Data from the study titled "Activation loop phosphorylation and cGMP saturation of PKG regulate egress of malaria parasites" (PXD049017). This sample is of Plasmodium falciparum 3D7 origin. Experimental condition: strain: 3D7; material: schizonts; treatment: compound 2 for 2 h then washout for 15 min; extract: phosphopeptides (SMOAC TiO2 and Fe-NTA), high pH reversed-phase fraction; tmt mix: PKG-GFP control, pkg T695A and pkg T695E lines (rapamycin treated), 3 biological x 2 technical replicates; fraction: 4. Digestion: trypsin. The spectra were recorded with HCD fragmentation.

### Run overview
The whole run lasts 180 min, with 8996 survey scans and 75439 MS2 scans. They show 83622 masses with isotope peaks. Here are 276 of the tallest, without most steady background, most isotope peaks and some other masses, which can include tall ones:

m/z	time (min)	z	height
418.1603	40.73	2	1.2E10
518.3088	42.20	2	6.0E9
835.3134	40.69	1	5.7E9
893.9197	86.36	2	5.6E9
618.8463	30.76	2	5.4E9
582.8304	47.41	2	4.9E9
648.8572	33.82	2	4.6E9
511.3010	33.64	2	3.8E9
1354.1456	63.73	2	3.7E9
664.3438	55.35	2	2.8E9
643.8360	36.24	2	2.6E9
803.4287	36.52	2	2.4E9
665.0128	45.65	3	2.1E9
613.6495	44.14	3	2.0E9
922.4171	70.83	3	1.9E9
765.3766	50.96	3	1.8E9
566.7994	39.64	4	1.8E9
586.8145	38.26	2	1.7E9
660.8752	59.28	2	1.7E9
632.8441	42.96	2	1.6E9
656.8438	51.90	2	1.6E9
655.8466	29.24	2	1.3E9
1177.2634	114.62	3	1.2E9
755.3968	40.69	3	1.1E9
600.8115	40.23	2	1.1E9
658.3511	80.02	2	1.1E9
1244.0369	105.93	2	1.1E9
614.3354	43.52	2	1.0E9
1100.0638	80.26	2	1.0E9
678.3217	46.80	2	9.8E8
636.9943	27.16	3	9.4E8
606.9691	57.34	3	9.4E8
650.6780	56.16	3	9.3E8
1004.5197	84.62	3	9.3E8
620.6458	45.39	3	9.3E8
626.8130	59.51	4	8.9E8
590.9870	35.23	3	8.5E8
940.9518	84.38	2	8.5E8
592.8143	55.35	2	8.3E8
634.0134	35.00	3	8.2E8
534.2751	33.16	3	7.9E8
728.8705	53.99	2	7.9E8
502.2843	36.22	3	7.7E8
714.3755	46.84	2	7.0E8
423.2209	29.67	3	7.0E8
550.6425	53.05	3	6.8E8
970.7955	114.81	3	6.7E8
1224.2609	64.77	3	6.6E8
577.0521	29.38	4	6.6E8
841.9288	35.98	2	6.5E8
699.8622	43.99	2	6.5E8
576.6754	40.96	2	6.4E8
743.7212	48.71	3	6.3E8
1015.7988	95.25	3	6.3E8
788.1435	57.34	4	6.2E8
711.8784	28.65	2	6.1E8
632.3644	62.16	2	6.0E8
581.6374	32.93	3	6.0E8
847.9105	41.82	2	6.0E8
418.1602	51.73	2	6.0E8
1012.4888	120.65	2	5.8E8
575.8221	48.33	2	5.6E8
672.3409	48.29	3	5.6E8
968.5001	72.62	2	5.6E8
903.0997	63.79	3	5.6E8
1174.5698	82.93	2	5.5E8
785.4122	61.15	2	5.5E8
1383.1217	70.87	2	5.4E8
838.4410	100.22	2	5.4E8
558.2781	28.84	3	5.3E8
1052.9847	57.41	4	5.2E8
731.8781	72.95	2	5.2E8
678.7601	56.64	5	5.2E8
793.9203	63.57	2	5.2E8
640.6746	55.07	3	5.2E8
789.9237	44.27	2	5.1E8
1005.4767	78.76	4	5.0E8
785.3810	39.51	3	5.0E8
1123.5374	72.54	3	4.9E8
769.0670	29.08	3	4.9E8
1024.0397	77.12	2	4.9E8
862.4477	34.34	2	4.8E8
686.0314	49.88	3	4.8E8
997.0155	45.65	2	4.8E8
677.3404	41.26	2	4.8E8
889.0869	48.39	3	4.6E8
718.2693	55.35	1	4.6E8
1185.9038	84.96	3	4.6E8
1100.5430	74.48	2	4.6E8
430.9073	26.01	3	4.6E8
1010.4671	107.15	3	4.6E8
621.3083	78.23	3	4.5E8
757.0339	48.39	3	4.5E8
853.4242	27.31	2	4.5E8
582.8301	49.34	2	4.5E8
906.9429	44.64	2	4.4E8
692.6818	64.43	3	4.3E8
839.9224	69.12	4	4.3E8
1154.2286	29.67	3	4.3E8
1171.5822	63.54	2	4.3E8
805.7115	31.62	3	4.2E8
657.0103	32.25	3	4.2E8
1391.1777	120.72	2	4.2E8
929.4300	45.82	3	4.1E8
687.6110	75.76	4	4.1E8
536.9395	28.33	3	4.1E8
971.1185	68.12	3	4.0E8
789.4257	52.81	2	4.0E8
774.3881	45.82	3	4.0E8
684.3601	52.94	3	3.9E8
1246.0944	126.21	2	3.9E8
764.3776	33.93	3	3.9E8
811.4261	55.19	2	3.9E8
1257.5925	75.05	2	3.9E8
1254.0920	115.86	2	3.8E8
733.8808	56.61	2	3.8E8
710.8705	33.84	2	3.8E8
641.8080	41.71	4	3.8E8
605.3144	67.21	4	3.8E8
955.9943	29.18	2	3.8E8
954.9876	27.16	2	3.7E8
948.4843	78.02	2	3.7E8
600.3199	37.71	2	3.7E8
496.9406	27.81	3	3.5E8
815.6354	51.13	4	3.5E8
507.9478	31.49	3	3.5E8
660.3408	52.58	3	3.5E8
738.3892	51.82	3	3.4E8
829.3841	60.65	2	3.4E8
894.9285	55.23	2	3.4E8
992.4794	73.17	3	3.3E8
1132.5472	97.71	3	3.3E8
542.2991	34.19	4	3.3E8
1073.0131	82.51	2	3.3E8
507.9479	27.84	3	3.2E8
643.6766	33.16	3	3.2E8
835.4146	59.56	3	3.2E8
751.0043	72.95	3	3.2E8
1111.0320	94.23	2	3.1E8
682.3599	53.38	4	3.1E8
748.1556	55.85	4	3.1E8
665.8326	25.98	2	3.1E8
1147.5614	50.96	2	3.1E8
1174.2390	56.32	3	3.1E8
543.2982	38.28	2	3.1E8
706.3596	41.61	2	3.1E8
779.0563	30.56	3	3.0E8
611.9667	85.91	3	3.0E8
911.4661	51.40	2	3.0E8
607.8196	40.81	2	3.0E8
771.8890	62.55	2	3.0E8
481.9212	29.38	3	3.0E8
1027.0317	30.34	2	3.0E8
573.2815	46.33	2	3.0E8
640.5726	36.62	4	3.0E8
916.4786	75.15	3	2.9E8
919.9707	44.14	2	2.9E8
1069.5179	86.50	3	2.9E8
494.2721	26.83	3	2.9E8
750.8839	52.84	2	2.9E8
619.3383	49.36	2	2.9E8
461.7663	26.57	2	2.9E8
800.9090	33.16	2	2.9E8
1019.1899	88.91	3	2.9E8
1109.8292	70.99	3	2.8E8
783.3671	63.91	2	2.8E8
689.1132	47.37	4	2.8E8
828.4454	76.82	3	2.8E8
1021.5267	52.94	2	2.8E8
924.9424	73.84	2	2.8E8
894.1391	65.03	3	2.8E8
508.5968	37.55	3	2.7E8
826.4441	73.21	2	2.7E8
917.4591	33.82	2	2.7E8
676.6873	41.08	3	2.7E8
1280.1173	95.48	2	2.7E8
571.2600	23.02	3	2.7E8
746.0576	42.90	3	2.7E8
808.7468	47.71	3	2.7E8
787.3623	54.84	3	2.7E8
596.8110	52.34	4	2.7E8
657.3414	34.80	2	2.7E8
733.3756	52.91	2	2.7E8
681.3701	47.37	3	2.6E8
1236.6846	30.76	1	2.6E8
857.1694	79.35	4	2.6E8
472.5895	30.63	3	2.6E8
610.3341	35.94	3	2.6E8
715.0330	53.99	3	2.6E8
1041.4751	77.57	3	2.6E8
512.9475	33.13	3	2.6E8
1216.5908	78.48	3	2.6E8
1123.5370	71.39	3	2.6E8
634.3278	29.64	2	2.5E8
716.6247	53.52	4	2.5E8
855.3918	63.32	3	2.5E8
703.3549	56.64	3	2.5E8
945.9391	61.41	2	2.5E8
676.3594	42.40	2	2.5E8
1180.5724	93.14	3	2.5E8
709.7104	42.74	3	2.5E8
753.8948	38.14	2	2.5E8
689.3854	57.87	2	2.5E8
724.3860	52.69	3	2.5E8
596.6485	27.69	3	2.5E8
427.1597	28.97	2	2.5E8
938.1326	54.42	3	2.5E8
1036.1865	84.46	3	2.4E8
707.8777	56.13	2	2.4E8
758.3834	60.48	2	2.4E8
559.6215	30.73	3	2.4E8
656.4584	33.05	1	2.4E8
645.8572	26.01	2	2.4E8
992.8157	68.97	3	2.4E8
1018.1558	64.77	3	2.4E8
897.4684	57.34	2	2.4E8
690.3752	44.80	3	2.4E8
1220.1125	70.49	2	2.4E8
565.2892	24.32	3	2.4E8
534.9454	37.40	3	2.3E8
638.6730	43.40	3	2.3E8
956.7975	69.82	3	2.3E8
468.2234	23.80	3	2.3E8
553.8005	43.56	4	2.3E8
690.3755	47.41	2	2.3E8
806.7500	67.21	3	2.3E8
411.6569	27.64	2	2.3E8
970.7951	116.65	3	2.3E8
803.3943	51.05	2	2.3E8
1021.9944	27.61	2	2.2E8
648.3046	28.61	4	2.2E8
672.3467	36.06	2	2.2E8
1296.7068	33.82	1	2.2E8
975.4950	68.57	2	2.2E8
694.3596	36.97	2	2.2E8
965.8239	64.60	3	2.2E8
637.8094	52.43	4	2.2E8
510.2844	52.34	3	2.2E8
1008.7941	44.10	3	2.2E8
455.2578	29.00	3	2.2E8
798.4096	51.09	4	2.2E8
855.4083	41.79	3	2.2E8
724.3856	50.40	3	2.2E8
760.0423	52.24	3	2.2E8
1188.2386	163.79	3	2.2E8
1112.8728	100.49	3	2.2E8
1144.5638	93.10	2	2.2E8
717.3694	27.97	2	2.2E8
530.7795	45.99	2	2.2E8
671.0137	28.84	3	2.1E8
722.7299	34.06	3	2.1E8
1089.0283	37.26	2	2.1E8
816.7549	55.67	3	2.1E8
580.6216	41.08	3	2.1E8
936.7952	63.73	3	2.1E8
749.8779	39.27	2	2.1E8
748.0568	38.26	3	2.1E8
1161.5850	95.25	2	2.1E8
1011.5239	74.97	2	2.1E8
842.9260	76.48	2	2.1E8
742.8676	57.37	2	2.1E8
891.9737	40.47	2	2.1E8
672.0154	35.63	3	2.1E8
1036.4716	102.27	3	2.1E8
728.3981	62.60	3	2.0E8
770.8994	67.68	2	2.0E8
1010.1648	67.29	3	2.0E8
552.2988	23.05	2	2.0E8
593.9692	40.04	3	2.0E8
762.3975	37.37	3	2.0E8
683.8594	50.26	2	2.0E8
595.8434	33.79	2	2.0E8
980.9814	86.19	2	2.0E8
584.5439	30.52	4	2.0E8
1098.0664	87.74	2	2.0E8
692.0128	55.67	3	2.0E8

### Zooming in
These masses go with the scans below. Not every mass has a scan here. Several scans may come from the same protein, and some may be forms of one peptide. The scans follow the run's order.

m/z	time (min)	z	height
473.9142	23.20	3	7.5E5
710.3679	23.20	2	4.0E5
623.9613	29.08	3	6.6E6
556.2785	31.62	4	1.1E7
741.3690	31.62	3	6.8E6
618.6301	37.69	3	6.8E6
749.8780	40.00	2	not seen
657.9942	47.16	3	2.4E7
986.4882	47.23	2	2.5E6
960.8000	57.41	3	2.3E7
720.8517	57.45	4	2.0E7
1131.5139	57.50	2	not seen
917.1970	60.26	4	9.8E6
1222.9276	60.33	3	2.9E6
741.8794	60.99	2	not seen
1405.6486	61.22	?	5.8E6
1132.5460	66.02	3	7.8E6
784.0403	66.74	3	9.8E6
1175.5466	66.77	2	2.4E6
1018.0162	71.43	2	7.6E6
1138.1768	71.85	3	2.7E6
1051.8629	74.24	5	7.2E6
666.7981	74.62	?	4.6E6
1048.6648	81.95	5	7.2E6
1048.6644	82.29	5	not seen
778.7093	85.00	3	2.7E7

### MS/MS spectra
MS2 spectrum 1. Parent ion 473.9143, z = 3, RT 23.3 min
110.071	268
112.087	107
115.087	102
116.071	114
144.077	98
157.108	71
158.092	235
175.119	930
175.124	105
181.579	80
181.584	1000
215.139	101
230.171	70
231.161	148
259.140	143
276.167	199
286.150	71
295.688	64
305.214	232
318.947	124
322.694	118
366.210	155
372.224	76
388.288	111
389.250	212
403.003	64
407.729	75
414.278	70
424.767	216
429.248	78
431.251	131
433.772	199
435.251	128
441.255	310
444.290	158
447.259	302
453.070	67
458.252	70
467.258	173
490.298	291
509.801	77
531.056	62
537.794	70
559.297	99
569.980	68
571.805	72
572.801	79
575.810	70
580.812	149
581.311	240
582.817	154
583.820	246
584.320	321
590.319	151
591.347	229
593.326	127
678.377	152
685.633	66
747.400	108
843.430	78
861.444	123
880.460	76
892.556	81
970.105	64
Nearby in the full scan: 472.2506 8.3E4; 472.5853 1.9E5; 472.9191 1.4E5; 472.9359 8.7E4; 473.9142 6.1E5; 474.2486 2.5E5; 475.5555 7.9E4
Best candidate: (tmtpro)-RNS(ph)STTITR [98%]
Annotation: {"175.119": "y1", "276.167": "y2", "389.250": "y3", "490.298": "y4", "591.347": "y5", "678.377": "y6", "231.161": "b1²⁺", "157.108": "y1-H2O", "158.092": "y1-NH3", "259.140": "y2-NH3", "372.224": "y3-NH3", "747.400": "y7-H3PO4", "861.444": "y8-H3PO4", "322.694": "b3-H3PO4²⁺", "366.210": "b4-H3PO4²⁺", "467.258": "b6-H3PO4²⁺", "441.255": "prec-H3PO4³⁺", "112.087": "imm. R-NH3", "305.214": "cleaved tag"}

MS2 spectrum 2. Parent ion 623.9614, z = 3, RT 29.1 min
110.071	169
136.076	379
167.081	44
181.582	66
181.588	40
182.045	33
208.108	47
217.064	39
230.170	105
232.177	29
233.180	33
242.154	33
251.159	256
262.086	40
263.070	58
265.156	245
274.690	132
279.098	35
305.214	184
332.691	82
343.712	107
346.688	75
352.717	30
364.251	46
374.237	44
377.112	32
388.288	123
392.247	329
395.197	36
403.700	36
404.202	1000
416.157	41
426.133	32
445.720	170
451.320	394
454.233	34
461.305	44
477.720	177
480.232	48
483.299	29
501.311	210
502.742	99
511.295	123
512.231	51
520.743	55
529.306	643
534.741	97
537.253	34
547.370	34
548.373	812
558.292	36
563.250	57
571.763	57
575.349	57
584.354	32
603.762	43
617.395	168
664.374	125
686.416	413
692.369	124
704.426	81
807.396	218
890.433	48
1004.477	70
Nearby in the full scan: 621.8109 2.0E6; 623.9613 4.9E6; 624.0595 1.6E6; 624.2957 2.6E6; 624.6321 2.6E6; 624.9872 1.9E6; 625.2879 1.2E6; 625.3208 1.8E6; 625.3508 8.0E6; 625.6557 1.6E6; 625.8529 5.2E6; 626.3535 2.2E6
Best candidate: (tmtpro)-SHYDM(ox)NSS(ph)PK(tmtpro) [95%]
Annotation: {"451.320": "y1", "548.373": "y2", "274.690": "y2²⁺", "392.247": "b1", "529.306": "b2", "265.156": "b2²⁺", "692.369": "b3", "346.688": "b3²⁺", "807.396": "b4", "404.202": "b4²⁺", "477.720": "b5²⁺", "534.741": "b6²⁺", "617.395": "y3-H3PO4", "704.426": "y4-H3PO4", "352.717": "y4-H3PO4²⁺", "511.295": "b2-H2O", "395.197": "b4-H2O²⁺", "890.433": "b5-CH4SO", "1004.477": "b6-CH4SO", "364.251": "a1", "501.311": "a2", "664.374": "a3", "262.086": "int(M(ox)N)", "263.070": "int(DM(ox))", "279.098": "int(YD)", "377.112": "int(DM(ox)N)", "416.157": "int(HYD)", "426.133": "int(YDM(ox))", "110.071": "imm. H", "136.076": "imm. Y", "305.214": "cleaved tag"}

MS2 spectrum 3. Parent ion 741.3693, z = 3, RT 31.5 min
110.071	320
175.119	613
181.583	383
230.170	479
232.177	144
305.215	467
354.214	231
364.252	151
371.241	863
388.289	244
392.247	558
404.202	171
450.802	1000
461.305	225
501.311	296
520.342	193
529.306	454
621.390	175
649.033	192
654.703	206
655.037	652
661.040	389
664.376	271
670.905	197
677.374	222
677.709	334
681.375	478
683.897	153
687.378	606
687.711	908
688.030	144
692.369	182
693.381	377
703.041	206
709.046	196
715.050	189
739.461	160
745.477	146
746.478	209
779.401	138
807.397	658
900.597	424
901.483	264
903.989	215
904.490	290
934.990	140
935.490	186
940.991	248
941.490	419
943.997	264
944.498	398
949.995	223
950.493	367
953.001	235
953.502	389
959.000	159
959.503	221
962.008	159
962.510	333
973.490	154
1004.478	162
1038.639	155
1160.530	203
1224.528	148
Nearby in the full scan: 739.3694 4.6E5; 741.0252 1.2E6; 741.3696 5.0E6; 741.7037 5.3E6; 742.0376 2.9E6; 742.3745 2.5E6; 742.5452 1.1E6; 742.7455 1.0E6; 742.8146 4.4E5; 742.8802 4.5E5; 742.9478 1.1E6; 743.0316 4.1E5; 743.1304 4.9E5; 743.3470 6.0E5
Relative to scan 2, this peptide measures about 352.22 Da heavier. Shared peaks include that scan's b1, b2, b3, b4 and b4²⁺. Moved by the same mass, divided by the ion's charge: that scan's y2 to 900.597 (y5 here), y2²⁺ to 450.802 (y5²⁺ here).
Best candidate: (tmtpro)-SHYDM(ox)NSS(ph)PK(tmtpro)PVR [95%]; (tmtpro)-SHYDM(ox)NS(ph)SPK(tmtpro)PVR [5%]
The doubt is over which residue is modified.
Annotation, taking the likeliest candidate: {"175.119": "y1", "371.241": "y3", "900.597": "y5", "450.802": "y5²⁺", "392.247": "b1", "529.306": "b2", "692.369": "b3", "807.397": "b4", "404.202": "b4²⁺", "354.214": "y3-NH3", "1004.478": "b6-CH4SO", "1224.528": "b8-H3PO4", "364.252": "a1", "501.311": "a2", "664.376": "a3", "779.401": "a4", "110.071": "imm. H", "305.215": "cleaved tag"}

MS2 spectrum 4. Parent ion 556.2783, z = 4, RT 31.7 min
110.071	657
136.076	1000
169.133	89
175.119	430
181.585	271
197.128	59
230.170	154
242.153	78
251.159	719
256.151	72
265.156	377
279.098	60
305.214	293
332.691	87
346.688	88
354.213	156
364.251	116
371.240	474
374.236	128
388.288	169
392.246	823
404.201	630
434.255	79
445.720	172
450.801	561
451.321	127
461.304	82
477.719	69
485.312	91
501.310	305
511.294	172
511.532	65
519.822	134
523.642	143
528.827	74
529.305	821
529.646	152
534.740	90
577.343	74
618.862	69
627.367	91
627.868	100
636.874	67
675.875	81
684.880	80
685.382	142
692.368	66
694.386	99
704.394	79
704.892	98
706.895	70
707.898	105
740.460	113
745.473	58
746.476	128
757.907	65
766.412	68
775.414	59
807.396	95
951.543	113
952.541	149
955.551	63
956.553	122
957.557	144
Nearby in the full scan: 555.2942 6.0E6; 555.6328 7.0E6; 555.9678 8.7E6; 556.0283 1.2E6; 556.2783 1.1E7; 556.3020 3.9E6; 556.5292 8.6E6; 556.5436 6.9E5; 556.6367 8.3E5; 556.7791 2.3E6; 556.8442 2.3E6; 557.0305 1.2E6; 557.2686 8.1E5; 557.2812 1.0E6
The same neutral mass as scan 3, at another charge and at about the same time. Shared peaks include that scan's b1, b2, b3, b4, b4²⁺, y1, y3 and y5²⁺.
Best candidate: (tmtpro)-SHYDM(ox)NSS(ph)PK(tmtpro)PVR [95%]
Annotation: {"175.119": "y1", "371.240": "y3", "450.801": "y5²⁺", "392.246": "b1", "529.305": "b2", "265.156": "b2²⁺", "692.368": "b3", "346.688": "b3²⁺", "807.396": "b4", "404.201": "b4²⁺", "477.719": "b5²⁺", "534.740": "b6²⁺", "354.213": "y3-NH3", "485.312": "y6-H3PO4²⁺", "528.827": "y7-H3PO4²⁺", "511.294": "b2-H2O", "256.151": "b2-H2O²⁺", "364.251": "a1", "501.310": "a2", "169.133": "int(PV-CO)", "197.128": "int(PV)", "279.098": "int(YD)", "110.071": "imm. H", "136.076": "imm. Y", "305.214": "cleaved tag"}

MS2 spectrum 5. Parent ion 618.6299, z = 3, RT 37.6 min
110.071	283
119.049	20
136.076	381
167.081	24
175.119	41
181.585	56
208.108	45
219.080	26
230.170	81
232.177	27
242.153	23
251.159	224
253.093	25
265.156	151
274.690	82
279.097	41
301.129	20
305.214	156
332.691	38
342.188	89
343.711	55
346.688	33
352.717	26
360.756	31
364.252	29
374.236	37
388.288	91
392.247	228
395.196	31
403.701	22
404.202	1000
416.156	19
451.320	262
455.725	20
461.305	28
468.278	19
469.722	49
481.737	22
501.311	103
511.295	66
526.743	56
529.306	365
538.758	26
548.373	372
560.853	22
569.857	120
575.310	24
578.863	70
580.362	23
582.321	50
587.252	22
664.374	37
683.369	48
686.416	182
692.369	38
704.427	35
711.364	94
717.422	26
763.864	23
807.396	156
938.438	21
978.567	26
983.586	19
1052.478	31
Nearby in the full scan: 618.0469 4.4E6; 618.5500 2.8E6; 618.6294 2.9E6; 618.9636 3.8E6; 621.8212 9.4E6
Relative to scan 2, the neutral mass is about 15.99 Da lighter. Recurring here: that scan's b2²⁺, b3, b3²⁺, b4, b4²⁺, y1, y2 and y2²⁺. Shifted by that mass, divided by the ion's charge: scan 2's b5²⁺ to 469.722, b6²⁺ to 526.743.
Best candidate: (tmtpro)-SHYDMNSS(ph)PK(tmtpro) [85%]; (tmtpro)-SHYDMNS(ph)SPK(tmtpro) [15%]
The doubt is over which residue is modified.
Annotation, taking the likeliest candidate: {"451.320": "y1", "548.373": "y2", "274.690": "y2²⁺", "392.247": "b1", "529.306": "b2", "265.156": "b2²⁺", "692.369": "b3", "346.688": "b3²⁺", "807.396": "b4", "404.202": "b4²⁺", "938.438": "b5", "469.722": "b5²⁺", "1052.478": "b6", "526.743": "b6²⁺", "704.427": "y4-H3PO4", "352.717": "y4-H3PO4²⁺", "511.295": "b2-H2O", "395.196": "b4-H2O²⁺", "364.252": "a1", "501.311": "a2", "664.374": "a3", "279.097": "int(YD)", "301.129": "int(HY)", "416.156": "int(HYD)", "110.071": "imm. H", "136.076": "imm. Y", "305.214": "cleaved tag"}

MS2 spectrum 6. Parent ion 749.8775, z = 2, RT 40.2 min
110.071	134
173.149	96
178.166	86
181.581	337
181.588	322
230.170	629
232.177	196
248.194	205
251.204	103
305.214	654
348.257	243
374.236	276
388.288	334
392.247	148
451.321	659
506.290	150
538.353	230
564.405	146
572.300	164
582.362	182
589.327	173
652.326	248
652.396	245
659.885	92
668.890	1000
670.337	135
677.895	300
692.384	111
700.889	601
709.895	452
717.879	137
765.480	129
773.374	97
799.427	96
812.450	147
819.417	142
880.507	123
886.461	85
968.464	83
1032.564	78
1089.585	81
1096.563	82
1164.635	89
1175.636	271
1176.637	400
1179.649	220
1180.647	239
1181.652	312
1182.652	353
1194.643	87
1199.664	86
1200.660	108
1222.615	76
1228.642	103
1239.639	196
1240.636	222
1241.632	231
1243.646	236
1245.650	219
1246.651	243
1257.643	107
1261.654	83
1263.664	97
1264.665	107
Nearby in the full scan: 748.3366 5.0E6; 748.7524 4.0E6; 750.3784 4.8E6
Best candidate: (tmtpro)-S(ph)M(ox)DINSK(tmtpro) [95%]
Annotation: {"451.321": "y1", "538.353": "y2", "652.396": "y3", "765.480": "y4", "880.507": "y5", "374.236": "y4-H2O²⁺", "700.889": "prec-H3PO4²⁺", "717.879": "prec-CH4SO²⁺", "305.214": "cleaved tag"}

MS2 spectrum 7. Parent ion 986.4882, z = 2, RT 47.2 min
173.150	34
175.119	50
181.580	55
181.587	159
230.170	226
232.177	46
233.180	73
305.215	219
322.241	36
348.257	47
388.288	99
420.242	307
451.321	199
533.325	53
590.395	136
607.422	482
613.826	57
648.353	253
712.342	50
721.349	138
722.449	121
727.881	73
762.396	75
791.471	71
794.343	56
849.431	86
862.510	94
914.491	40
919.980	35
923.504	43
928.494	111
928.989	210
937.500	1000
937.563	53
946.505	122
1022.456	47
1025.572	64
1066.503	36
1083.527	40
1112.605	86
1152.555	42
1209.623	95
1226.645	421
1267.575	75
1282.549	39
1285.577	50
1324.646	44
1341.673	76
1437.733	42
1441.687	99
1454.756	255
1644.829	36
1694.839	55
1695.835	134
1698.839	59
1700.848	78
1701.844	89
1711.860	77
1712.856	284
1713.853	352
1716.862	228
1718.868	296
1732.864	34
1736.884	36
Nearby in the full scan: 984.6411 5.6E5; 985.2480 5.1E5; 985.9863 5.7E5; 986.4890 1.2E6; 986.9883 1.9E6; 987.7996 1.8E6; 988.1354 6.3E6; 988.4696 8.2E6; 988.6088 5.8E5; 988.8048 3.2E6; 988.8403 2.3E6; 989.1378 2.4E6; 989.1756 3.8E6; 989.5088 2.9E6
Best candidate: (tmtpro)-DLDNSYAS(ph)DRK(tmtpro) [99%]
Annotation: {"451.321": "y1", "607.422": "y2", "722.449": "y3", "420.242": "b1", "533.325": "b2", "648.353": "b3", "762.396": "b4", "849.431": "b5", "1083.527": "b7", "590.395": "y2-NH3", "791.471": "y4-H3PO4", "862.510": "y5-H3PO4", "1025.572": "y6-H3PO4", "1112.605": "y7-H3PO4", "1226.645": "y8-H3PO4", "613.826": "y8-H3PO4²⁺", "1341.673": "y9-H3PO4", "1454.756": "y10-H3PO4", "727.881": "y10-H3PO4²⁺", "1066.503": "b7-NH3", "1152.555": "b8-H3PO4", "1267.575": "b9-H3PO4", "712.342": "b10-H3PO4²⁺", "937.500": "prec-H3PO4²⁺", "305.215": "cleaved tag"}

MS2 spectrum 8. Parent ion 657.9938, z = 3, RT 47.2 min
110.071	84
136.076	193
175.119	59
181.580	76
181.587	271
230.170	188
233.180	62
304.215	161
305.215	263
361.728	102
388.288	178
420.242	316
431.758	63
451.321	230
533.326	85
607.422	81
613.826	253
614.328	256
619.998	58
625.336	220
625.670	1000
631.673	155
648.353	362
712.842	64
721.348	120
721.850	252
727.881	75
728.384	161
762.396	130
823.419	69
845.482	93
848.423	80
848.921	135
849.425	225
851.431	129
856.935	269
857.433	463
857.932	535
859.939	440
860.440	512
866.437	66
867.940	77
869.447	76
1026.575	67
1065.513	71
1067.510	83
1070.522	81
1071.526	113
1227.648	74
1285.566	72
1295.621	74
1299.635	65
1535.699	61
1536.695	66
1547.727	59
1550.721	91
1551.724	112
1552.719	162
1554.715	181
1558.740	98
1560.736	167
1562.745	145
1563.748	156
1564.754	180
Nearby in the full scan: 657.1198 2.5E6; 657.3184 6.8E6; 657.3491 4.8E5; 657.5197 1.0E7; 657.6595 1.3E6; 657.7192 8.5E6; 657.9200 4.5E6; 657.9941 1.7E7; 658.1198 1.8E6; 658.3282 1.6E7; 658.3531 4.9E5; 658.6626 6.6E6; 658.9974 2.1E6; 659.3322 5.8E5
Same neutral mass as scan 7, at another charge and at about the same time. The peaks in common include that scan's b1, b2, b3, b4, b5, y1 and y2.
Best candidate: (tmtpro)-DLDNSYAS(ph)DRK(tmtpro) [98%]
Annotation: {"451.321": "y1", "607.422": "y2", "304.215": "y2²⁺", "361.728": "y3²⁺", "420.242": "b1", "533.326": "b2", "648.353": "b3", "762.396": "b4", "849.425": "b5", "431.758": "y5-H3PO4²⁺", "613.826": "y8-H3PO4²⁺", "1535.699": "y10-NH3", "727.881": "y10-H3PO4²⁺", "1065.513": "b7-H2O", "625.336": "prec-H3PO4³⁺", "136.076": "imm. Y", "305.215": "cleaved tag", "614.328": "y8-H3PO4²⁺ iso1", "1536.695": "y10-NH3 iso1"}

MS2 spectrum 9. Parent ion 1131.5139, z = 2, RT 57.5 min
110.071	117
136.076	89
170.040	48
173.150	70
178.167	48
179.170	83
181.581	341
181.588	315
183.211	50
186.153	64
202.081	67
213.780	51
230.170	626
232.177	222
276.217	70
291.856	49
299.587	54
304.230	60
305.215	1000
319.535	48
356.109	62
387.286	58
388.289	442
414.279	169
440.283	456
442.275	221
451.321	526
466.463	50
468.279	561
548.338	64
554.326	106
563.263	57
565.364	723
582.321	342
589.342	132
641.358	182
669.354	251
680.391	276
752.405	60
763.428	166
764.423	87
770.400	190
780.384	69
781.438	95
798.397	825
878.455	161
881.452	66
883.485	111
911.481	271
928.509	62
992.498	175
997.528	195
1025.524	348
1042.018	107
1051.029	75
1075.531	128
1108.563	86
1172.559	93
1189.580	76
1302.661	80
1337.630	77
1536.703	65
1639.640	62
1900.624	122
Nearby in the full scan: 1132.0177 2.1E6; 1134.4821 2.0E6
Best candidate: (tmtpro)-YNSELNM(ox)NDT(ph)DNK(tmtpro) [99%]
Annotation: {"451.321": "y1", "565.364": "y2", "680.391": "y3", "468.279": "b1", "582.321": "b2", "669.354": "b3", "798.397": "b4", "911.481": "b5", "1025.524": "b6", "1172.559": "b7", "548.338": "y2-NH3", "763.428": "y4-H3PO4", "878.455": "y5-H3PO4", "992.498": "y6-H3PO4", "780.384": "b4-H2O", "1108.563": "b7-CH4SO", "1337.630": "b9-CH4SO", "440.283": "a1", "554.326": "a2", "641.358": "a3", "770.400": "a4", "883.485": "a5", "997.528": "a6", "202.081": "int(NS)", "136.076": "imm. Y", "305.215": "cleaved tag"}

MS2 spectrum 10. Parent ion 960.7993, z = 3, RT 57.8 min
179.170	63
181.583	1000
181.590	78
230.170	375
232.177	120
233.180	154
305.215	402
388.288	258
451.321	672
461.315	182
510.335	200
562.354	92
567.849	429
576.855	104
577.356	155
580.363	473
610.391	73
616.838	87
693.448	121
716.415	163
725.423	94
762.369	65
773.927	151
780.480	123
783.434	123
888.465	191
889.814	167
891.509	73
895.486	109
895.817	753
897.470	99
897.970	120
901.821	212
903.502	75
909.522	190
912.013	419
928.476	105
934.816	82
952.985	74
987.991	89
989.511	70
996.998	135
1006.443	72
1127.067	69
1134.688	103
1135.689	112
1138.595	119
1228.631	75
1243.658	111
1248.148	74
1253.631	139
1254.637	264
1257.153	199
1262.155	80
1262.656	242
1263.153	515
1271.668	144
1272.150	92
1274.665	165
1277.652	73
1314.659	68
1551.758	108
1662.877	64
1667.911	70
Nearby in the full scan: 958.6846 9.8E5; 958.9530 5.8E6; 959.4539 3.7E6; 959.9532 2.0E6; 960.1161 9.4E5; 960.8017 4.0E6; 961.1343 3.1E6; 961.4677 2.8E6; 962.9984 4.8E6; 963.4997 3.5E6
Best candidate: (tmtpro)-RK(tmtpro)GS(ph)DIS(ph)DDNDESIEK(tmtpro) [99%]
Annotation: {"451.321": "y1", "580.363": "y2", "693.448": "y3", "780.480": "y4", "909.522": "y5", "1138.595": "y7", "1253.631": "y8", "461.315": "b1", "616.838": "b5²⁺", "562.354": "y2-H2O", "891.509": "y5-H2O", "510.335": "b4-H3PO4²⁺", "1134.688": "b5-H3PO4", "567.849": "b5-H3PO4²⁺", "305.215": "cleaved tag", "1135.689": "b5-H3PO4 iso1"}

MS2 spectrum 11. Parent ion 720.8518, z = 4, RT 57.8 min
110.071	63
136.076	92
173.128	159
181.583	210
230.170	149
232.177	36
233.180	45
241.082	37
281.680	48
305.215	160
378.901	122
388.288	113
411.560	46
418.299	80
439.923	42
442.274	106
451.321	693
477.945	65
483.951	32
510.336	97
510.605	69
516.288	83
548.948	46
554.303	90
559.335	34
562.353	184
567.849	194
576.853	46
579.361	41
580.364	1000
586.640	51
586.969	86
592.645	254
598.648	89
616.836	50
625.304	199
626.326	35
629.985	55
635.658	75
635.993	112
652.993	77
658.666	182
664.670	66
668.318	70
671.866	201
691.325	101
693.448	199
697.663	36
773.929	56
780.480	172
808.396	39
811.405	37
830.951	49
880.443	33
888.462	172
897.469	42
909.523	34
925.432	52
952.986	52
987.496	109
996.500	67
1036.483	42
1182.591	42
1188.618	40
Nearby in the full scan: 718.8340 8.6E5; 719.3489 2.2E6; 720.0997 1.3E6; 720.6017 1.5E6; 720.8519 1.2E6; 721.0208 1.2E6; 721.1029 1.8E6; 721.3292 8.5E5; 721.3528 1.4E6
The same neutral mass as scan 10, at another charge and at about the same time. The peaks in common include scan 10's b5²⁺, y1, y2, y3, y4 and y5.
Best candidate: (tmtpro)-RK(tmtpro)GS(ph)DIS(ph)DDNDESIEK(tmtpro) [85%]
Annotation: {"451.321": "y1", "580.364": "y2", "693.448": "y3", "780.480": "y4", "909.523": "y5", "616.836": "b5²⁺", "411.560": "b5³⁺", "562.353": "y2-H2O", "281.680": "y2-H2O²⁺", "510.336": "b4-H3PO4²⁺", "567.849": "b5-H3PO4²⁺", "305.215": "cleaved tag"}

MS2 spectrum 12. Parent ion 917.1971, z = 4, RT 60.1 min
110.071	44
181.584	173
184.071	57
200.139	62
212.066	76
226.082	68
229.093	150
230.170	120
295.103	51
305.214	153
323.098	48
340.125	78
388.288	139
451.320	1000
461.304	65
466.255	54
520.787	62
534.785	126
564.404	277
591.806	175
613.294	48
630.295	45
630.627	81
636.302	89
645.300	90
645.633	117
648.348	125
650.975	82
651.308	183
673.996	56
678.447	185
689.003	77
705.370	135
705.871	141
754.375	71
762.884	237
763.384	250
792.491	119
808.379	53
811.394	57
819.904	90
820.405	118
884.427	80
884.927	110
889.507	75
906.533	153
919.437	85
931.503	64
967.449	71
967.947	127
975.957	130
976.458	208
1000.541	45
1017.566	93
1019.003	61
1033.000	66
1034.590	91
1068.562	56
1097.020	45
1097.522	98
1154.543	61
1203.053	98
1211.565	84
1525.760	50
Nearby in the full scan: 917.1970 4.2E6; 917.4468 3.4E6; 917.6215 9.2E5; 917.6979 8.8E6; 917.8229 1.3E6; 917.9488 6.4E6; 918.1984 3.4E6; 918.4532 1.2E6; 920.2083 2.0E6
Best candidate: (tmtpro)-NRNNQHNLNDNES(ph)NLENNIQNNNIK(tmtpro) [99%]
Annotation: {"451.320": "y1", "564.404": "y2", "678.447": "y3", "792.491": "y4", "906.533": "y5", "1034.590": "y6", "931.503": "b5", "466.255": "b5²⁺", "1068.562": "b6", "534.785": "b6²⁺", "591.806": "b7²⁺", "648.348": "b8²⁺", "705.370": "b9²⁺", "762.884": "b10²⁺", "819.904": "b11²⁺", "884.427": "b12²⁺", "889.507": "y5-NH3", "1017.566": "y6-NH3", "754.375": "b10-NH3²⁺", "811.394": "b11-NH3²⁺", "975.957": "b14-H3PO4²⁺", "1097.020": "b16-H3PO4²⁺", "229.093": "int(NN)", "110.071": "imm. H", "305.214": "cleaved tag", "705.871": "b9²⁺ iso1", "763.384": "b10²⁺ iso1", "820.405": "b11²⁺ iso1", "884.927": "b12²⁺ iso1", "976.458": "b14-H3PO4²⁺ iso1", "1097.522": "b16-H3PO4²⁺ iso1"}

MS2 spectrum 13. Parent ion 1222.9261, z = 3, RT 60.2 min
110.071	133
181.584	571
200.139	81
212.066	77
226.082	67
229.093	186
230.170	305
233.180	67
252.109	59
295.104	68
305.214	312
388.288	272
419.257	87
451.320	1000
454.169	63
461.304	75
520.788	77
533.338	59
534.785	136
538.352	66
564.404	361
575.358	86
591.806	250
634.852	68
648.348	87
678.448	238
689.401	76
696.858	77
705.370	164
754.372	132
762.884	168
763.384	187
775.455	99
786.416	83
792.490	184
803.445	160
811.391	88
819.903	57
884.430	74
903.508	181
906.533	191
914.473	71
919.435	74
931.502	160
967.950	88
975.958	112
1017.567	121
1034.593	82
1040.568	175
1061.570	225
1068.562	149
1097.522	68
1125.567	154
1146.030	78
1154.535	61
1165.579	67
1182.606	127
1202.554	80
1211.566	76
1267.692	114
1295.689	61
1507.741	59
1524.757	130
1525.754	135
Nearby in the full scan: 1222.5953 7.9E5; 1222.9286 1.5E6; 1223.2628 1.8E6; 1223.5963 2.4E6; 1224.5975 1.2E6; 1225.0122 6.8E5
Best candidate: (tmtpro)-NRNNQHNLNDNES(ph)NLEN(deam)NIQNNNIK(tmtpro) [45%]; (tmtpro)-NRNNQHNLNDNES(ph)NLENNIQNNNIK(tmtpro) with an M+1 precursor [30%]; (tmtpro)-NRNNQHNLNDNES(ph)NLENN(deam)IQNNNIK(tmtpro) [5%]
The 1 Da shift has two readings: isotope or deamidation.
Annotation, taking the likeliest candidate: {"451.320": "y1", "564.404": "y2", "678.448": "y3", "792.490": "y4", "906.533": "y5", "1034.593": "y6", "419.257": "b1", "575.358": "b2", "689.401": "b3", "803.445": "b4", "931.502": "b5", "1068.562": "b6", "534.785": "b6²⁺", "1182.606": "b7", "591.806": "b7²⁺", "1295.689": "b8", "648.348": "b8²⁺", "705.370": "b9²⁺", "1524.757": "b10", "762.884": "b10²⁺", "819.903": "b11²⁺", "884.430": "b12²⁺", "1017.567": "y6-NH3", "786.416": "b4-NH3", "914.473": "b5-NH3", "1165.579": "b7-NH3", "696.858": "b9-NH3²⁺", "1507.741": "b10-NH3", "754.372": "b10-NH3²⁺", "811.391": "b11-NH3²⁺", "975.958": "b14-H3PO4²⁺", "1154.535": "b17-H3PO4²⁺", "1211.566": "b18-H3PO4²⁺", "775.455": "a4", "903.508": "a5", "1040.568": "a6", "1267.692": "a8", "229.093": "int(NN)", "252.109": "int(HN)", "110.071": "imm. H", "305.214": "cleaved tag", "763.384": "b10²⁺ iso1", "1525.754": "b10 iso1"}

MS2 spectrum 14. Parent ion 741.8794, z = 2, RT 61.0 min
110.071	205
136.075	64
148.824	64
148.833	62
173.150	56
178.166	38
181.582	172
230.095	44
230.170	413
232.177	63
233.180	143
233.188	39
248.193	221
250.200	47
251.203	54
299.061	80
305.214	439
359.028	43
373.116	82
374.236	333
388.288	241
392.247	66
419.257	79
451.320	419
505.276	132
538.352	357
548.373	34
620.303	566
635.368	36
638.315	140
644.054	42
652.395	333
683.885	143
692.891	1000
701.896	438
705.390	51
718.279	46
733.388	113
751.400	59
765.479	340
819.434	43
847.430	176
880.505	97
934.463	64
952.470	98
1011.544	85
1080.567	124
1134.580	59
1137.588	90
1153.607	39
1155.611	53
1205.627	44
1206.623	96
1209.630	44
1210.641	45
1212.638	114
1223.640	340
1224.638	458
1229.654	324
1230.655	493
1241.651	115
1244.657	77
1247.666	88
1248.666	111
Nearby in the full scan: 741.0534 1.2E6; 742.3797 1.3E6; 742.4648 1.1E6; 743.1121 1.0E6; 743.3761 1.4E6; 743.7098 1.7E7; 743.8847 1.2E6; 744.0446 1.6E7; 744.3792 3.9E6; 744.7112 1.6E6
Compared with scan 6, the neutral mass is about 16.00 Da lighter. Recurring here: scan 6's y1, y2, y3, y4 and y5.
Best candidate: (tmtpro)-S(ph)MDINSK(tmtpro) [99%]
Annotation: {"451.320": "y1", "538.352": "y2", "652.395": "y3", "765.479": "y4", "880.505": "y5", "1011.544": "y6", "718.279": "b3", "635.368": "y3-NH3", "374.236": "y4-H2O²⁺", "505.276": "b2-H3PO4", "620.303": "b3-H3PO4", "733.388": "b4-H3PO4", "847.430": "b5-H3PO4", "934.463": "b6-H3PO4", "692.891": "prec-H3PO4²⁺", "305.214": "cleaved tag"}

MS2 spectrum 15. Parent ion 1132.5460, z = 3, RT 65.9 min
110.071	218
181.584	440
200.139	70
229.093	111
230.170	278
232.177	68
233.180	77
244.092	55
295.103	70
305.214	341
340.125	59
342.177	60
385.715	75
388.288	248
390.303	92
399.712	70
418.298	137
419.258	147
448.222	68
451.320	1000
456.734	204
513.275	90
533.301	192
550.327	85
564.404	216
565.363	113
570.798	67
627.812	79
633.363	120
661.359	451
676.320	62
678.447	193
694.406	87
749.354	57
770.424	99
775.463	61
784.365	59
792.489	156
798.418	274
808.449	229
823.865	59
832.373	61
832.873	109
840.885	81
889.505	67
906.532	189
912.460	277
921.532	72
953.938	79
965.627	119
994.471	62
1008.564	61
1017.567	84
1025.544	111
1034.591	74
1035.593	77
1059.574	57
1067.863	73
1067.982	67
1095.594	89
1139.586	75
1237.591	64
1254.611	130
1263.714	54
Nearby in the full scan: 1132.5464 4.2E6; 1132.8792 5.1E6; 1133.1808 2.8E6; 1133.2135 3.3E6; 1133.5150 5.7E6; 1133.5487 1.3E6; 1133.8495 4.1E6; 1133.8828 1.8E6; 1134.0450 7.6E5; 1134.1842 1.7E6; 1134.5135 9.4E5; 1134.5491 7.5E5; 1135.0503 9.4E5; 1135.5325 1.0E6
Relative to scan 12, this peptide measures about 270.14 Da lighter. The peaks in common include scan 12's y1, y2, y3, y4, y5 and y6. Moved by the same mass, divided by the ion's charge: scan 12's b5 to 661.359 (b3 here), b6 to 798.418 (b4 here), b6²⁺ to 399.712 (b4²⁺ here), b7²⁺ to 456.734 (b5²⁺ here), b8²⁺ to 513.275 (b6²⁺ here).
Best candidate: (tmtpro)-NNQHNLNDNES(ph)NLENNIQNNNIK(tmtpro) [99%]
Annotation: {"451.320": "y1", "564.404": "y2", "678.447": "y3", "792.489": "y4", "906.532": "y5", "1034.591": "y6", "419.258": "b1", "533.301": "b2", "661.359": "b3", "798.418": "b4", "399.712": "b4²⁺", "912.460": "b5", "456.734": "b5²⁺", "1025.544": "b6", "513.275": "b6²⁺", "1139.586": "b7", "1254.611": "b8", "627.812": "b8²⁺", "749.354": "b10²⁺", "775.463": "y4-NH3", "889.505": "y5-NH3", "1017.567": "y6-NH3", "448.222": "b5-NH3²⁺", "1237.591": "b8-NH3", "676.320": "b9-NH3²⁺", "840.885": "b12-H3PO4²⁺", "633.363": "a3", "770.424": "a4", "229.093": "int(NN)", "244.092": "int(NE)", "342.177": "int(NLN)", "110.071": "imm. H", "305.214": "cleaved tag", "1035.593": "y6 iso1"}

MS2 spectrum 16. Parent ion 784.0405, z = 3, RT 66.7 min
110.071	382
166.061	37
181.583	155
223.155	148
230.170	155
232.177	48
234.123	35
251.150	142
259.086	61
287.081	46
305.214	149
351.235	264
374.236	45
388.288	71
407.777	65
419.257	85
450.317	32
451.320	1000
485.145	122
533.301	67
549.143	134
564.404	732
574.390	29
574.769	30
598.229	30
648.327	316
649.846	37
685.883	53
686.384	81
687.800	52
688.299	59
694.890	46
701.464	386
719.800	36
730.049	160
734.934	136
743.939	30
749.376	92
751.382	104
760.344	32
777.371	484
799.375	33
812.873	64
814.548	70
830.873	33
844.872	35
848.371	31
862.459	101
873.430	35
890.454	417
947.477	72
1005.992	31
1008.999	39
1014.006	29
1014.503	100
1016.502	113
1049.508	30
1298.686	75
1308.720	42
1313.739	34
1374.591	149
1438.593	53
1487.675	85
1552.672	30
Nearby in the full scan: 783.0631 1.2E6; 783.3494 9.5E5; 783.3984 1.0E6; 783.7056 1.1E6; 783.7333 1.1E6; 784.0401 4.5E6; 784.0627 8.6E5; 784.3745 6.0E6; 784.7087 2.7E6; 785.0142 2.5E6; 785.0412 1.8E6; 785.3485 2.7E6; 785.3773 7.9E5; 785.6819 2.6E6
Best candidate: (tmtpro)-NNDEIGS(ph)C(cam)M(ox)DIHIK(tmtpro) [99%]
Annotation: {"451.320": "y1", "564.404": "y2", "701.464": "y3", "351.235": "y3²⁺", "814.548": "y4", "407.777": "y4²⁺", "419.257": "b1", "533.301": "b2", "648.327": "b3", "777.371": "b4", "890.454": "b5", "947.477": "b6", "760.344": "b4-NH3", "873.430": "b5-NH3", "1016.502": "b7-H3PO4", "1438.593": "b10-H3PO4", "844.872": "b12-H3PO4²⁺", "749.376": "a4", "862.459": "a5", "751.382": "prec-H3PO4³⁺", "223.155": "int(IH-CO)", "251.150": "int(IH)", "110.071": "imm. H", "305.214": "cleaved tag"}

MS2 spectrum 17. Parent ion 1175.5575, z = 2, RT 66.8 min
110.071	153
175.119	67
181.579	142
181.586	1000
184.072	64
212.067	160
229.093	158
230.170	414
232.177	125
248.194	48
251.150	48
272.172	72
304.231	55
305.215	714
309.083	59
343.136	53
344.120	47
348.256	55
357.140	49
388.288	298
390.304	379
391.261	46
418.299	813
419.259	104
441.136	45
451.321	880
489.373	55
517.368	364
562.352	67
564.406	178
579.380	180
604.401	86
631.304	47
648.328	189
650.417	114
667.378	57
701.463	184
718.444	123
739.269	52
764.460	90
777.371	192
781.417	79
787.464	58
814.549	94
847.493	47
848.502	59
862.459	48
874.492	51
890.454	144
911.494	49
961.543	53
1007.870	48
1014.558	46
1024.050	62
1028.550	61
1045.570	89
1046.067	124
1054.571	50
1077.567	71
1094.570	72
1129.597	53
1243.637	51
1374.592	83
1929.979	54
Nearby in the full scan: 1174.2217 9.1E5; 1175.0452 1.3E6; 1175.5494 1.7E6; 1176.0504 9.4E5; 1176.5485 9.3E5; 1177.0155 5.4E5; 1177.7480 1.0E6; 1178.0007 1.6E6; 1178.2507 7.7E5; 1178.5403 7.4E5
Same neutral mass as scan 16, in a different charge state and at about the same time. The peaks in common include scan 16's b1, b3, b4, b5, y1, y2, y3 and y4.
Best candidate: (tmtpro)-NNDEIGS(ph)C(cam)M(ox)DIHIK(tmtpro) [99%]
Annotation: {"451.321": "y1", "564.406": "y2", "701.463": "y3", "814.549": "y4", "419.259": "b1", "648.328": "b3", "777.371": "b4", "890.454": "b5", "631.304": "b3-NH3", "391.261": "a1", "862.459": "a5", "110.071": "imm. H", "305.215": "cleaved tag"}

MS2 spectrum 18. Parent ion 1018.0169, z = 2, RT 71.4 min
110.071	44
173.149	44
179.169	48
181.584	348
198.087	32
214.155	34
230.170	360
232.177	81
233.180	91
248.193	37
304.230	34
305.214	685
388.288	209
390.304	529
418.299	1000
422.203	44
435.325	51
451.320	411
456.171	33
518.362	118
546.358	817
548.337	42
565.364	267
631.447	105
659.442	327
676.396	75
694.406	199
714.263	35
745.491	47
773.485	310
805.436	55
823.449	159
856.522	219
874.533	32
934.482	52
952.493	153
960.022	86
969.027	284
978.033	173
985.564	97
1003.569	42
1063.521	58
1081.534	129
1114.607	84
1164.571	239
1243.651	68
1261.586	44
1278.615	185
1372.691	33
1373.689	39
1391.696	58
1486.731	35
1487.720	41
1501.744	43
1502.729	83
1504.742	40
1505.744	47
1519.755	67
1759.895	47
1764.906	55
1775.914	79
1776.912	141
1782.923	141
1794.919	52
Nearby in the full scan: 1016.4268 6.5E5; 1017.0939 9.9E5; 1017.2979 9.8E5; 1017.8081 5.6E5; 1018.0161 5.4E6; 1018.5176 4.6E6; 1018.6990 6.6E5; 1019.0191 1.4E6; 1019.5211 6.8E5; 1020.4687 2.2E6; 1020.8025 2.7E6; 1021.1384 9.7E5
Best candidate: (tmtpro)-IQINT(ph)EEEENK(tmtpro) [99%]
Annotation: {"451.320": "y1", "565.364": "y2", "694.406": "y3", "823.449": "y4", "952.493": "y5", "1081.534": "y6", "418.299": "b1", "546.358": "b2", "659.442": "b3", "773.485": "b4", "548.337": "y2-NH3", "676.396": "y3-H2O", "805.436": "y4-H2O", "934.482": "y5-H2O", "1063.521": "y6-H2O", "1164.571": "y7-H3PO4", "1278.615": "y8-H3PO4", "1391.696": "y9-H3PO4", "1519.755": "y10-H3PO4", "856.522": "b5-H3PO4", "985.564": "b6-H3PO4", "1114.607": "b7-H3PO4", "1243.651": "b8-H3PO4", "1372.691": "b9-H3PO4", "1486.731": "b10-H3PO4", "390.304": "a1", "518.362": "a2", "631.447": "a3", "745.491": "a4", "969.027": "prec-H3PO4²⁺", "305.214": "cleaved tag", "1373.689": "b9-H3PO4 iso1"}

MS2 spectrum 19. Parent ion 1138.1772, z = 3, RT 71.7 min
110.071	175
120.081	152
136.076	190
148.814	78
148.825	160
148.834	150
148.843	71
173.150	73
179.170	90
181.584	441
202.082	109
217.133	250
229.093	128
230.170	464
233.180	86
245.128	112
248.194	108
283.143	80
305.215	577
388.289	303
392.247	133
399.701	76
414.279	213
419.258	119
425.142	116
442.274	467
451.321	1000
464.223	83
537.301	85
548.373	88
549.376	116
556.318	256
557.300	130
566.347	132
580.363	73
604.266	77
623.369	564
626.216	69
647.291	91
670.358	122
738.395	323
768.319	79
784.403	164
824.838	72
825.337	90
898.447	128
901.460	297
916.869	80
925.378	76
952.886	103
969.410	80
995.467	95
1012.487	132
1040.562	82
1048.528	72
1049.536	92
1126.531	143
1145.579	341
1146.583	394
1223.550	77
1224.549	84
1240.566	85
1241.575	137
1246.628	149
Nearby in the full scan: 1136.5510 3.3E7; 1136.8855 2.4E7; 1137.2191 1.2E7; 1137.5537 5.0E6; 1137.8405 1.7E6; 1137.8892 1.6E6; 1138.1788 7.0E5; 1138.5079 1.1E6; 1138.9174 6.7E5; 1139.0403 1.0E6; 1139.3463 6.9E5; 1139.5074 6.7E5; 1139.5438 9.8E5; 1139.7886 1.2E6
Best candidate: (tmtpro)-HNNNNNNNSS(ph)GDNSNAITPFYDGDK(tmtpro) with an M+1 precursor [35%]; (tmtpro)-HNNNNNNNS(ph)SGDNSNAITPFYDGDK(tmtpro) with an M+1 precursor [30%]; (tmtpro)-HNNNNNNNSSGDNS(ph)NAITPFYDGDK(tmtpro) with an M+1 precursor [25%]
The doubt is over which residue is modified.
Annotation, taking the likeliest candidate: {"451.321": "y1", "566.347": "y2", "623.369": "y3", "738.395": "y4", "901.460": "y5", "1048.528": "y6", "1145.579": "y7", "1246.628": "y8", "442.274": "b1", "556.318": "b2", "670.358": "b3", "784.403": "b4", "898.447": "b5", "1012.487": "b6", "1126.531": "b7", "1240.566": "b8", "995.467": "b6-NH3", "1223.550": "b8-NH3", "414.279": "a1", "202.082": "int(NS)", "217.133": "int(PF-CO)", "229.093": "int(NN)", "245.128": "int(PF)", "110.071": "imm. H", "120.081": "imm. F", "136.076": "imm. Y", "305.215": "cleaved tag", "1049.536": "y6 iso1", "1146.583": "y7 iso1", "1224.549": "b8-NH3 iso1", "1241.575": "b8 iso1"}

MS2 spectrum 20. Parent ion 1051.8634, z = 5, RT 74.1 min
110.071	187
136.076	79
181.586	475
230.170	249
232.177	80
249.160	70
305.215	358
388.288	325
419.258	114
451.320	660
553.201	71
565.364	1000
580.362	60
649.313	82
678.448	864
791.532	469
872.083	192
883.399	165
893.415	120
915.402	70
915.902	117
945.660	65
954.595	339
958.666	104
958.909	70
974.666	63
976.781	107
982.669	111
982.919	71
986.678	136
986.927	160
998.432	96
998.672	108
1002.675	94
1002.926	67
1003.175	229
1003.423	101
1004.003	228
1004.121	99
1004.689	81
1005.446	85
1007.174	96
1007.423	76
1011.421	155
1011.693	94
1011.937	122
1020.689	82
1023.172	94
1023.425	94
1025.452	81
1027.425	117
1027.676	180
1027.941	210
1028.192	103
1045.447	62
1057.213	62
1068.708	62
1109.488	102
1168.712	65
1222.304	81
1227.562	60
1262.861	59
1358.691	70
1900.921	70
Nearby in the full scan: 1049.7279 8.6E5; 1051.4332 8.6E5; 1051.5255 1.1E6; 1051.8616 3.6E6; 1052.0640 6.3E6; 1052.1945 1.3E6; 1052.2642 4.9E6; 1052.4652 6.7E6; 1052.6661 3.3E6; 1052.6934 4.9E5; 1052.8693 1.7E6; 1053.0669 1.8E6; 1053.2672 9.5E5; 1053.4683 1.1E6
Best candidate: (tmtpro)-NYNM(ox)EVDRNEEDNK(tmtpro)GEDES(ph)DT(ph)HDEHGEDNVYLLNK(tmtpro) [35%]; (tmtpro)-NY(ph)NM(ox)EVDRNEEDNK(tmtpro)GEDES(ph)DTHDEHGEDNVYLLNK(tmtpro) [15%]; (tmtpro)-NY(ph)NM(ox)EVDRNEEDNK(tmtpro)GEDESDT(ph)HDEHGEDNVYLLNK(tmtpro) [10%]
The doubt is over which residue is modified.
Annotation, taking the likeliest candidate: {"451.320": "y1", "565.364": "y2", "678.448": "y3", "791.532": "y4", "954.595": "y5", "419.258": "b1", "915.402": "b12²⁺", "110.071": "imm. H", "136.076": "imm. Y", "305.215": "cleaved tag", "915.902": "b12²⁺ iso1"}

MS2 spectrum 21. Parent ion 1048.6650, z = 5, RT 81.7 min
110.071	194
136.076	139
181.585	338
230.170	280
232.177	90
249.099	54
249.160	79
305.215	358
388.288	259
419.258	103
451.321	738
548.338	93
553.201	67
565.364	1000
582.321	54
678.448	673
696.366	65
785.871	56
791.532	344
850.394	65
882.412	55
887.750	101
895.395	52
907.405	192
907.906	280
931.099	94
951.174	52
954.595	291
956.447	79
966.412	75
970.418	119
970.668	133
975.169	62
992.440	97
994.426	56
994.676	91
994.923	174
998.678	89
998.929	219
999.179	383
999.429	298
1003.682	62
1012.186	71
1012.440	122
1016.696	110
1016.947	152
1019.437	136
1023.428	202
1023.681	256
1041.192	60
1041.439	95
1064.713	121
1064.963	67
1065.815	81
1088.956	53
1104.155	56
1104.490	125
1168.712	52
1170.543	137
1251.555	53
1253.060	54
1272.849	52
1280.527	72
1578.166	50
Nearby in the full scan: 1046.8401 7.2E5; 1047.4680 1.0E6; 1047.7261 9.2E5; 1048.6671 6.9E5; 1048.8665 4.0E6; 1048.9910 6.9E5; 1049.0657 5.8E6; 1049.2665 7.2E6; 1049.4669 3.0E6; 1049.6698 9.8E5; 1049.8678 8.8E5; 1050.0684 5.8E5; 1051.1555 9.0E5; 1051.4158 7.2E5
Best candidate: (tmtpro)-NYNMEVDRNEEDNK(tmtpro)GEDES(ph)DT(ph)HDEHGEDNVYLLNK(tmtpro) [90%]
Annotation: {"451.321": "y1", "565.364": "y2", "678.448": "y3", "791.532": "y4", "954.595": "y5", "419.258": "b1", "582.321": "b2", "696.366": "b3", "956.447": "b5", "1170.543": "b7", "907.405": "b12²⁺", "887.750": "b17³⁺", "548.338": "y2-NH3", "1578.166": "b21-H3PO4²⁺", "110.071": "imm. H", "136.076": "imm. Y", "305.215": "cleaved tag", "907.906": "b12²⁺ iso1"}

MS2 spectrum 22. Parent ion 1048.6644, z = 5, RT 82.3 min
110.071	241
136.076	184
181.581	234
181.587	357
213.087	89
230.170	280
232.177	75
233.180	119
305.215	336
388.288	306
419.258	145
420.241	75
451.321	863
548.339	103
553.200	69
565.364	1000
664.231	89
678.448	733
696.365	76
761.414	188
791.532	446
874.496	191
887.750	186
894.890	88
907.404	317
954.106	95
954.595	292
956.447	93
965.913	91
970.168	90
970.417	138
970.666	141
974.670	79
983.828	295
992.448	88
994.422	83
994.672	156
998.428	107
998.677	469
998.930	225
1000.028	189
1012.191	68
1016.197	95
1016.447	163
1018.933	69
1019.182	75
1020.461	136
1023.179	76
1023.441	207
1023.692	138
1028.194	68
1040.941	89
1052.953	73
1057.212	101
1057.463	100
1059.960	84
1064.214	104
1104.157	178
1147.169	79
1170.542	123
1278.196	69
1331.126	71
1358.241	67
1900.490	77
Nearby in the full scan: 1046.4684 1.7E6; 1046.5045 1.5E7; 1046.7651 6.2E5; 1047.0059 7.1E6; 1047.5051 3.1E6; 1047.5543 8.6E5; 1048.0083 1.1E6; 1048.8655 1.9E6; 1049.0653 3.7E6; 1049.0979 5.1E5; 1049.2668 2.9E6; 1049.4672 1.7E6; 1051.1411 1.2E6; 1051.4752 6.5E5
The same precursor as scan 21. Shared peaks include scan 21's b7, b12²⁺, b17³⁺, y1, y2, y3, y4 and y5.
Best candidate: (tmtpro)-NYNMEVDRNEEDNK(tmtpro)GEDES(ph)DT(ph)HDEHGEDNVYLLNK(tmtpro) [85%]
Annotation: {"451.321": "y1", "565.364": "y2", "678.448": "y3", "791.532": "y4", "954.595": "y5", "419.258": "b1", "696.365": "b3", "956.447": "b5", "1170.542": "b7", "907.404": "b12²⁺", "1331.126": "b17²⁺", "887.750": "b17³⁺", "548.339": "y2-NH3", "110.071": "imm. H", "136.076": "imm. Y", "305.215": "cleaved tag"}

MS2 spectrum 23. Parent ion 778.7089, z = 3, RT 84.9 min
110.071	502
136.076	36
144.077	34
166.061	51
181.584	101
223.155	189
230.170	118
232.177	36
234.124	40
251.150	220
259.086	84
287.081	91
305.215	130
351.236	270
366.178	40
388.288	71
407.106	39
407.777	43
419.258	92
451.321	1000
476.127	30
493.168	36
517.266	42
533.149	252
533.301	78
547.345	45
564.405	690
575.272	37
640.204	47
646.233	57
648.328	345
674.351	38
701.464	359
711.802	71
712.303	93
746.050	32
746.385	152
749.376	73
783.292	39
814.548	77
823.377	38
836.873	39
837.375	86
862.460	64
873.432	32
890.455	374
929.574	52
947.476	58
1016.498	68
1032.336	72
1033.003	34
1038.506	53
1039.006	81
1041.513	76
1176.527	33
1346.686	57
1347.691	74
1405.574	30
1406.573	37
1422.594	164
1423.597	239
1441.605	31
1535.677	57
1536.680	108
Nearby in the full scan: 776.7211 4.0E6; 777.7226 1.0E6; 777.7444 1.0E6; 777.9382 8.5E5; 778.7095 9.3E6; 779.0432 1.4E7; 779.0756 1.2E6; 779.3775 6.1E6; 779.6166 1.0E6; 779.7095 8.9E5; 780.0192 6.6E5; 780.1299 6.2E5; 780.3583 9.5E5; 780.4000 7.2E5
Relative to scan 16, the neutral mass is about 15.99 Da lighter. Shared peaks include scan 16's b5, b6, y1, y2, y3, y3²⁺, y4 and y4²⁺.
Best candidate: (tmtpro)-NNDEIGS(ph)C(cam)MDIHIK(tmtpro) [99%]
Annotation: {"451.321": "y1", "564.405": "y2", "701.464": "y3", "351.236": "y3²⁺", "814.548": "y4", "407.777": "y4²⁺", "929.574": "y5", "419.258": "b1", "533.301": "b2", "648.328": "b3", "890.455": "b5", "947.476": "b6", "1346.686": "y9-H3PO4", "873.432": "b5-NH3", "1016.498": "b7-H3PO4", "1176.527": "b8-H3PO4", "1422.594": "b10-H3PO4", "1535.677": "b11-H3PO4", "836.873": "b12-H3PO4²⁺", "862.460": "a5", "746.050": "prec-H3PO4³⁺", "223.155": "int(IH-CO)", "251.150": "int(IH)", "366.178": "int(DIH)", "407.106": "int(C(cam)MD)", "110.071": "imm. H", "305.215": "cleaved tag", "1347.691": "y9-H3PO4 iso1", "1423.597": "b10-H3PO4 iso1"}

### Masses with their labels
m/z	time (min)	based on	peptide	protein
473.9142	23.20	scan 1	(tmtpro)-RNS(ph)STTITR	SCD domain-containing protein (Q8IKR4)
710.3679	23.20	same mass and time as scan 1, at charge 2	(tmtpro)-RNS(ph)STTITR	SCD domain-containing protein (Q8IKR4)
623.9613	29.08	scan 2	(tmtpro)-SHYDM(ox)NSS(ph)PK(tmtpro)	SCD domain-containing protein (Q8IKR4)
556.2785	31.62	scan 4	(tmtpro)-SHYDM(ox)NSS(ph)PK(tmtpro)PVR	SCD domain-containing protein (Q8IKR4)
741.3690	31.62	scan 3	(tmtpro)-SHYDM(ox)NSS(ph)PK(tmtpro)PVR (site uncertain)	SCD domain-containing protein (Q8IKR4)
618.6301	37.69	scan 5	(tmtpro)-SHYDMNSS(ph)PK(tmtpro) (site uncertain)	SCD domain-containing protein (Q8IKR4)
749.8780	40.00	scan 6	(tmtpro)-S(ph)M(ox)DINSK(tmtpro)	SCD domain-containing protein (Q8IKR4)
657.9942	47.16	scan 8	(tmtpro)-DLDNSYAS(ph)DRK(tmtpro)	Mediator of RNA polymerase II transcription subunit 10, putative (Q8IC13)
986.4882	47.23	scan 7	(tmtpro)-DLDNSYAS(ph)DRK(tmtpro)	Mediator of RNA polymerase II transcription subunit 10, putative (Q8IC13)
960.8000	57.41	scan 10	(tmtpro)-RK(tmtpro)GS(ph)DIS(ph)DDNDESIEK(tmtpro)	Mediator of RNA polymerase II transcription subunit 10, putative (Q8IC13)
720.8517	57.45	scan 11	(tmtpro)-RK(tmtpro)GS(ph)DIS(ph)DDNDESIEK(tmtpro)	Mediator of RNA polymerase II transcription subunit 10, putative (Q8IC13)
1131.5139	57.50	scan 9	(tmtpro)-YNSELNM(ox)NDT(ph)DNK(tmtpro)	SCD domain-containing protein (Q8IKR4)
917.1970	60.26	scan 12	(tmtpro)-NRNNQHNLNDNES(ph)NLENNIQNNNIK(tmtpro)	SCD domain-containing protein (Q8IKR4)
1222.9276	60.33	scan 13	(tmtpro)-NRNNQHNLNDNES(ph)NLEN(deam)NIQNNNIK(tmtpro) (uncertain)	SCD domain-containing protein (Q8IKR4)
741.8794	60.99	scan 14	(tmtpro)-S(ph)MDINSK(tmtpro)	SCD domain-containing protein (Q8IKR4)
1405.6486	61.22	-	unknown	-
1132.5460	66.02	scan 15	(tmtpro)-NNQHNLNDNES(ph)NLENNIQNNNIK(tmtpro)	SCD domain-containing protein (Q8IKR4)
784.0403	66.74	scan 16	(tmtpro)-NNDEIGS(ph)C(cam)M(ox)DIHIK(tmtpro)	SCD domain-containing protein (Q8IKR4)
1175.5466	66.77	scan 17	(tmtpro)-NNDEIGS(ph)C(cam)M(ox)DIHIK(tmtpro)	SCD domain-containing protein (Q8IKR4)
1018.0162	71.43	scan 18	(tmtpro)-IQINT(ph)EEEENK(tmtpro)	Mediator of RNA polymerase II transcription subunit 10, putative (Q8IC13)
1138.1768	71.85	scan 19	(tmtpro)-HNNNNNNNSS(ph)GDNSNAITPFYDGDK(tmtpro) with an M+1 precursor (site uncertain)	SCD domain-containing protein (Q8IKR4)
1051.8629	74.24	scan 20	(tmtpro)-NYNM(ox)EVDRNEEDNK(tmtpro)GEDES(ph)DT(ph)HDEHGEDNVYLLNK(tmtpro) (only a guess)	SCD domain-containing protein (Q8IKR4), if the peptide is right
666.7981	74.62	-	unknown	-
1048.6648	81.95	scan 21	(tmtpro)-NYNMEVDRNEEDNK(tmtpro)GEDES(ph)DT(ph)HDEHGEDNVYLLNK(tmtpro)	SCD domain-containing protein (Q8IKR4)
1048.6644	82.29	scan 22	(tmtpro)-NYNMEVDRNEEDNK(tmtpro)GEDES(ph)DT(ph)HDEHGEDNVYLLNK(tmtpro)	SCD domain-containing protein (Q8IKR4)
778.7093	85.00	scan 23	(tmtpro)-NNDEIGS(ph)C(cam)MDIHIK(tmtpro)	SCD domain-containing protein (Q8IKR4)

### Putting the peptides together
- Scans 1, 2, 3, 4, 5, 6, 9, 12, 13, 14, 15, 16, 17, 19, 21, 22 and 23: 10 peptides of SCD domain-containing protein (PF3D7_1456500, Q8IKR4). These scans cover residues 114-138, 523-531, 1263-1297, 1614-1638, 1765-1778, 2271-2283 and 2296-2315 of its 2391 residues. Scan 20 may belong here too.
- Scans 7, 8, 10, 11 and 18: 3 peptides of Mediator of RNA polymerase II transcription subunit 10, putative (PF3D7_0707600, Q8IC13). These scans cover residues 13-23, 35-50 and 53-63 of its 244 residues.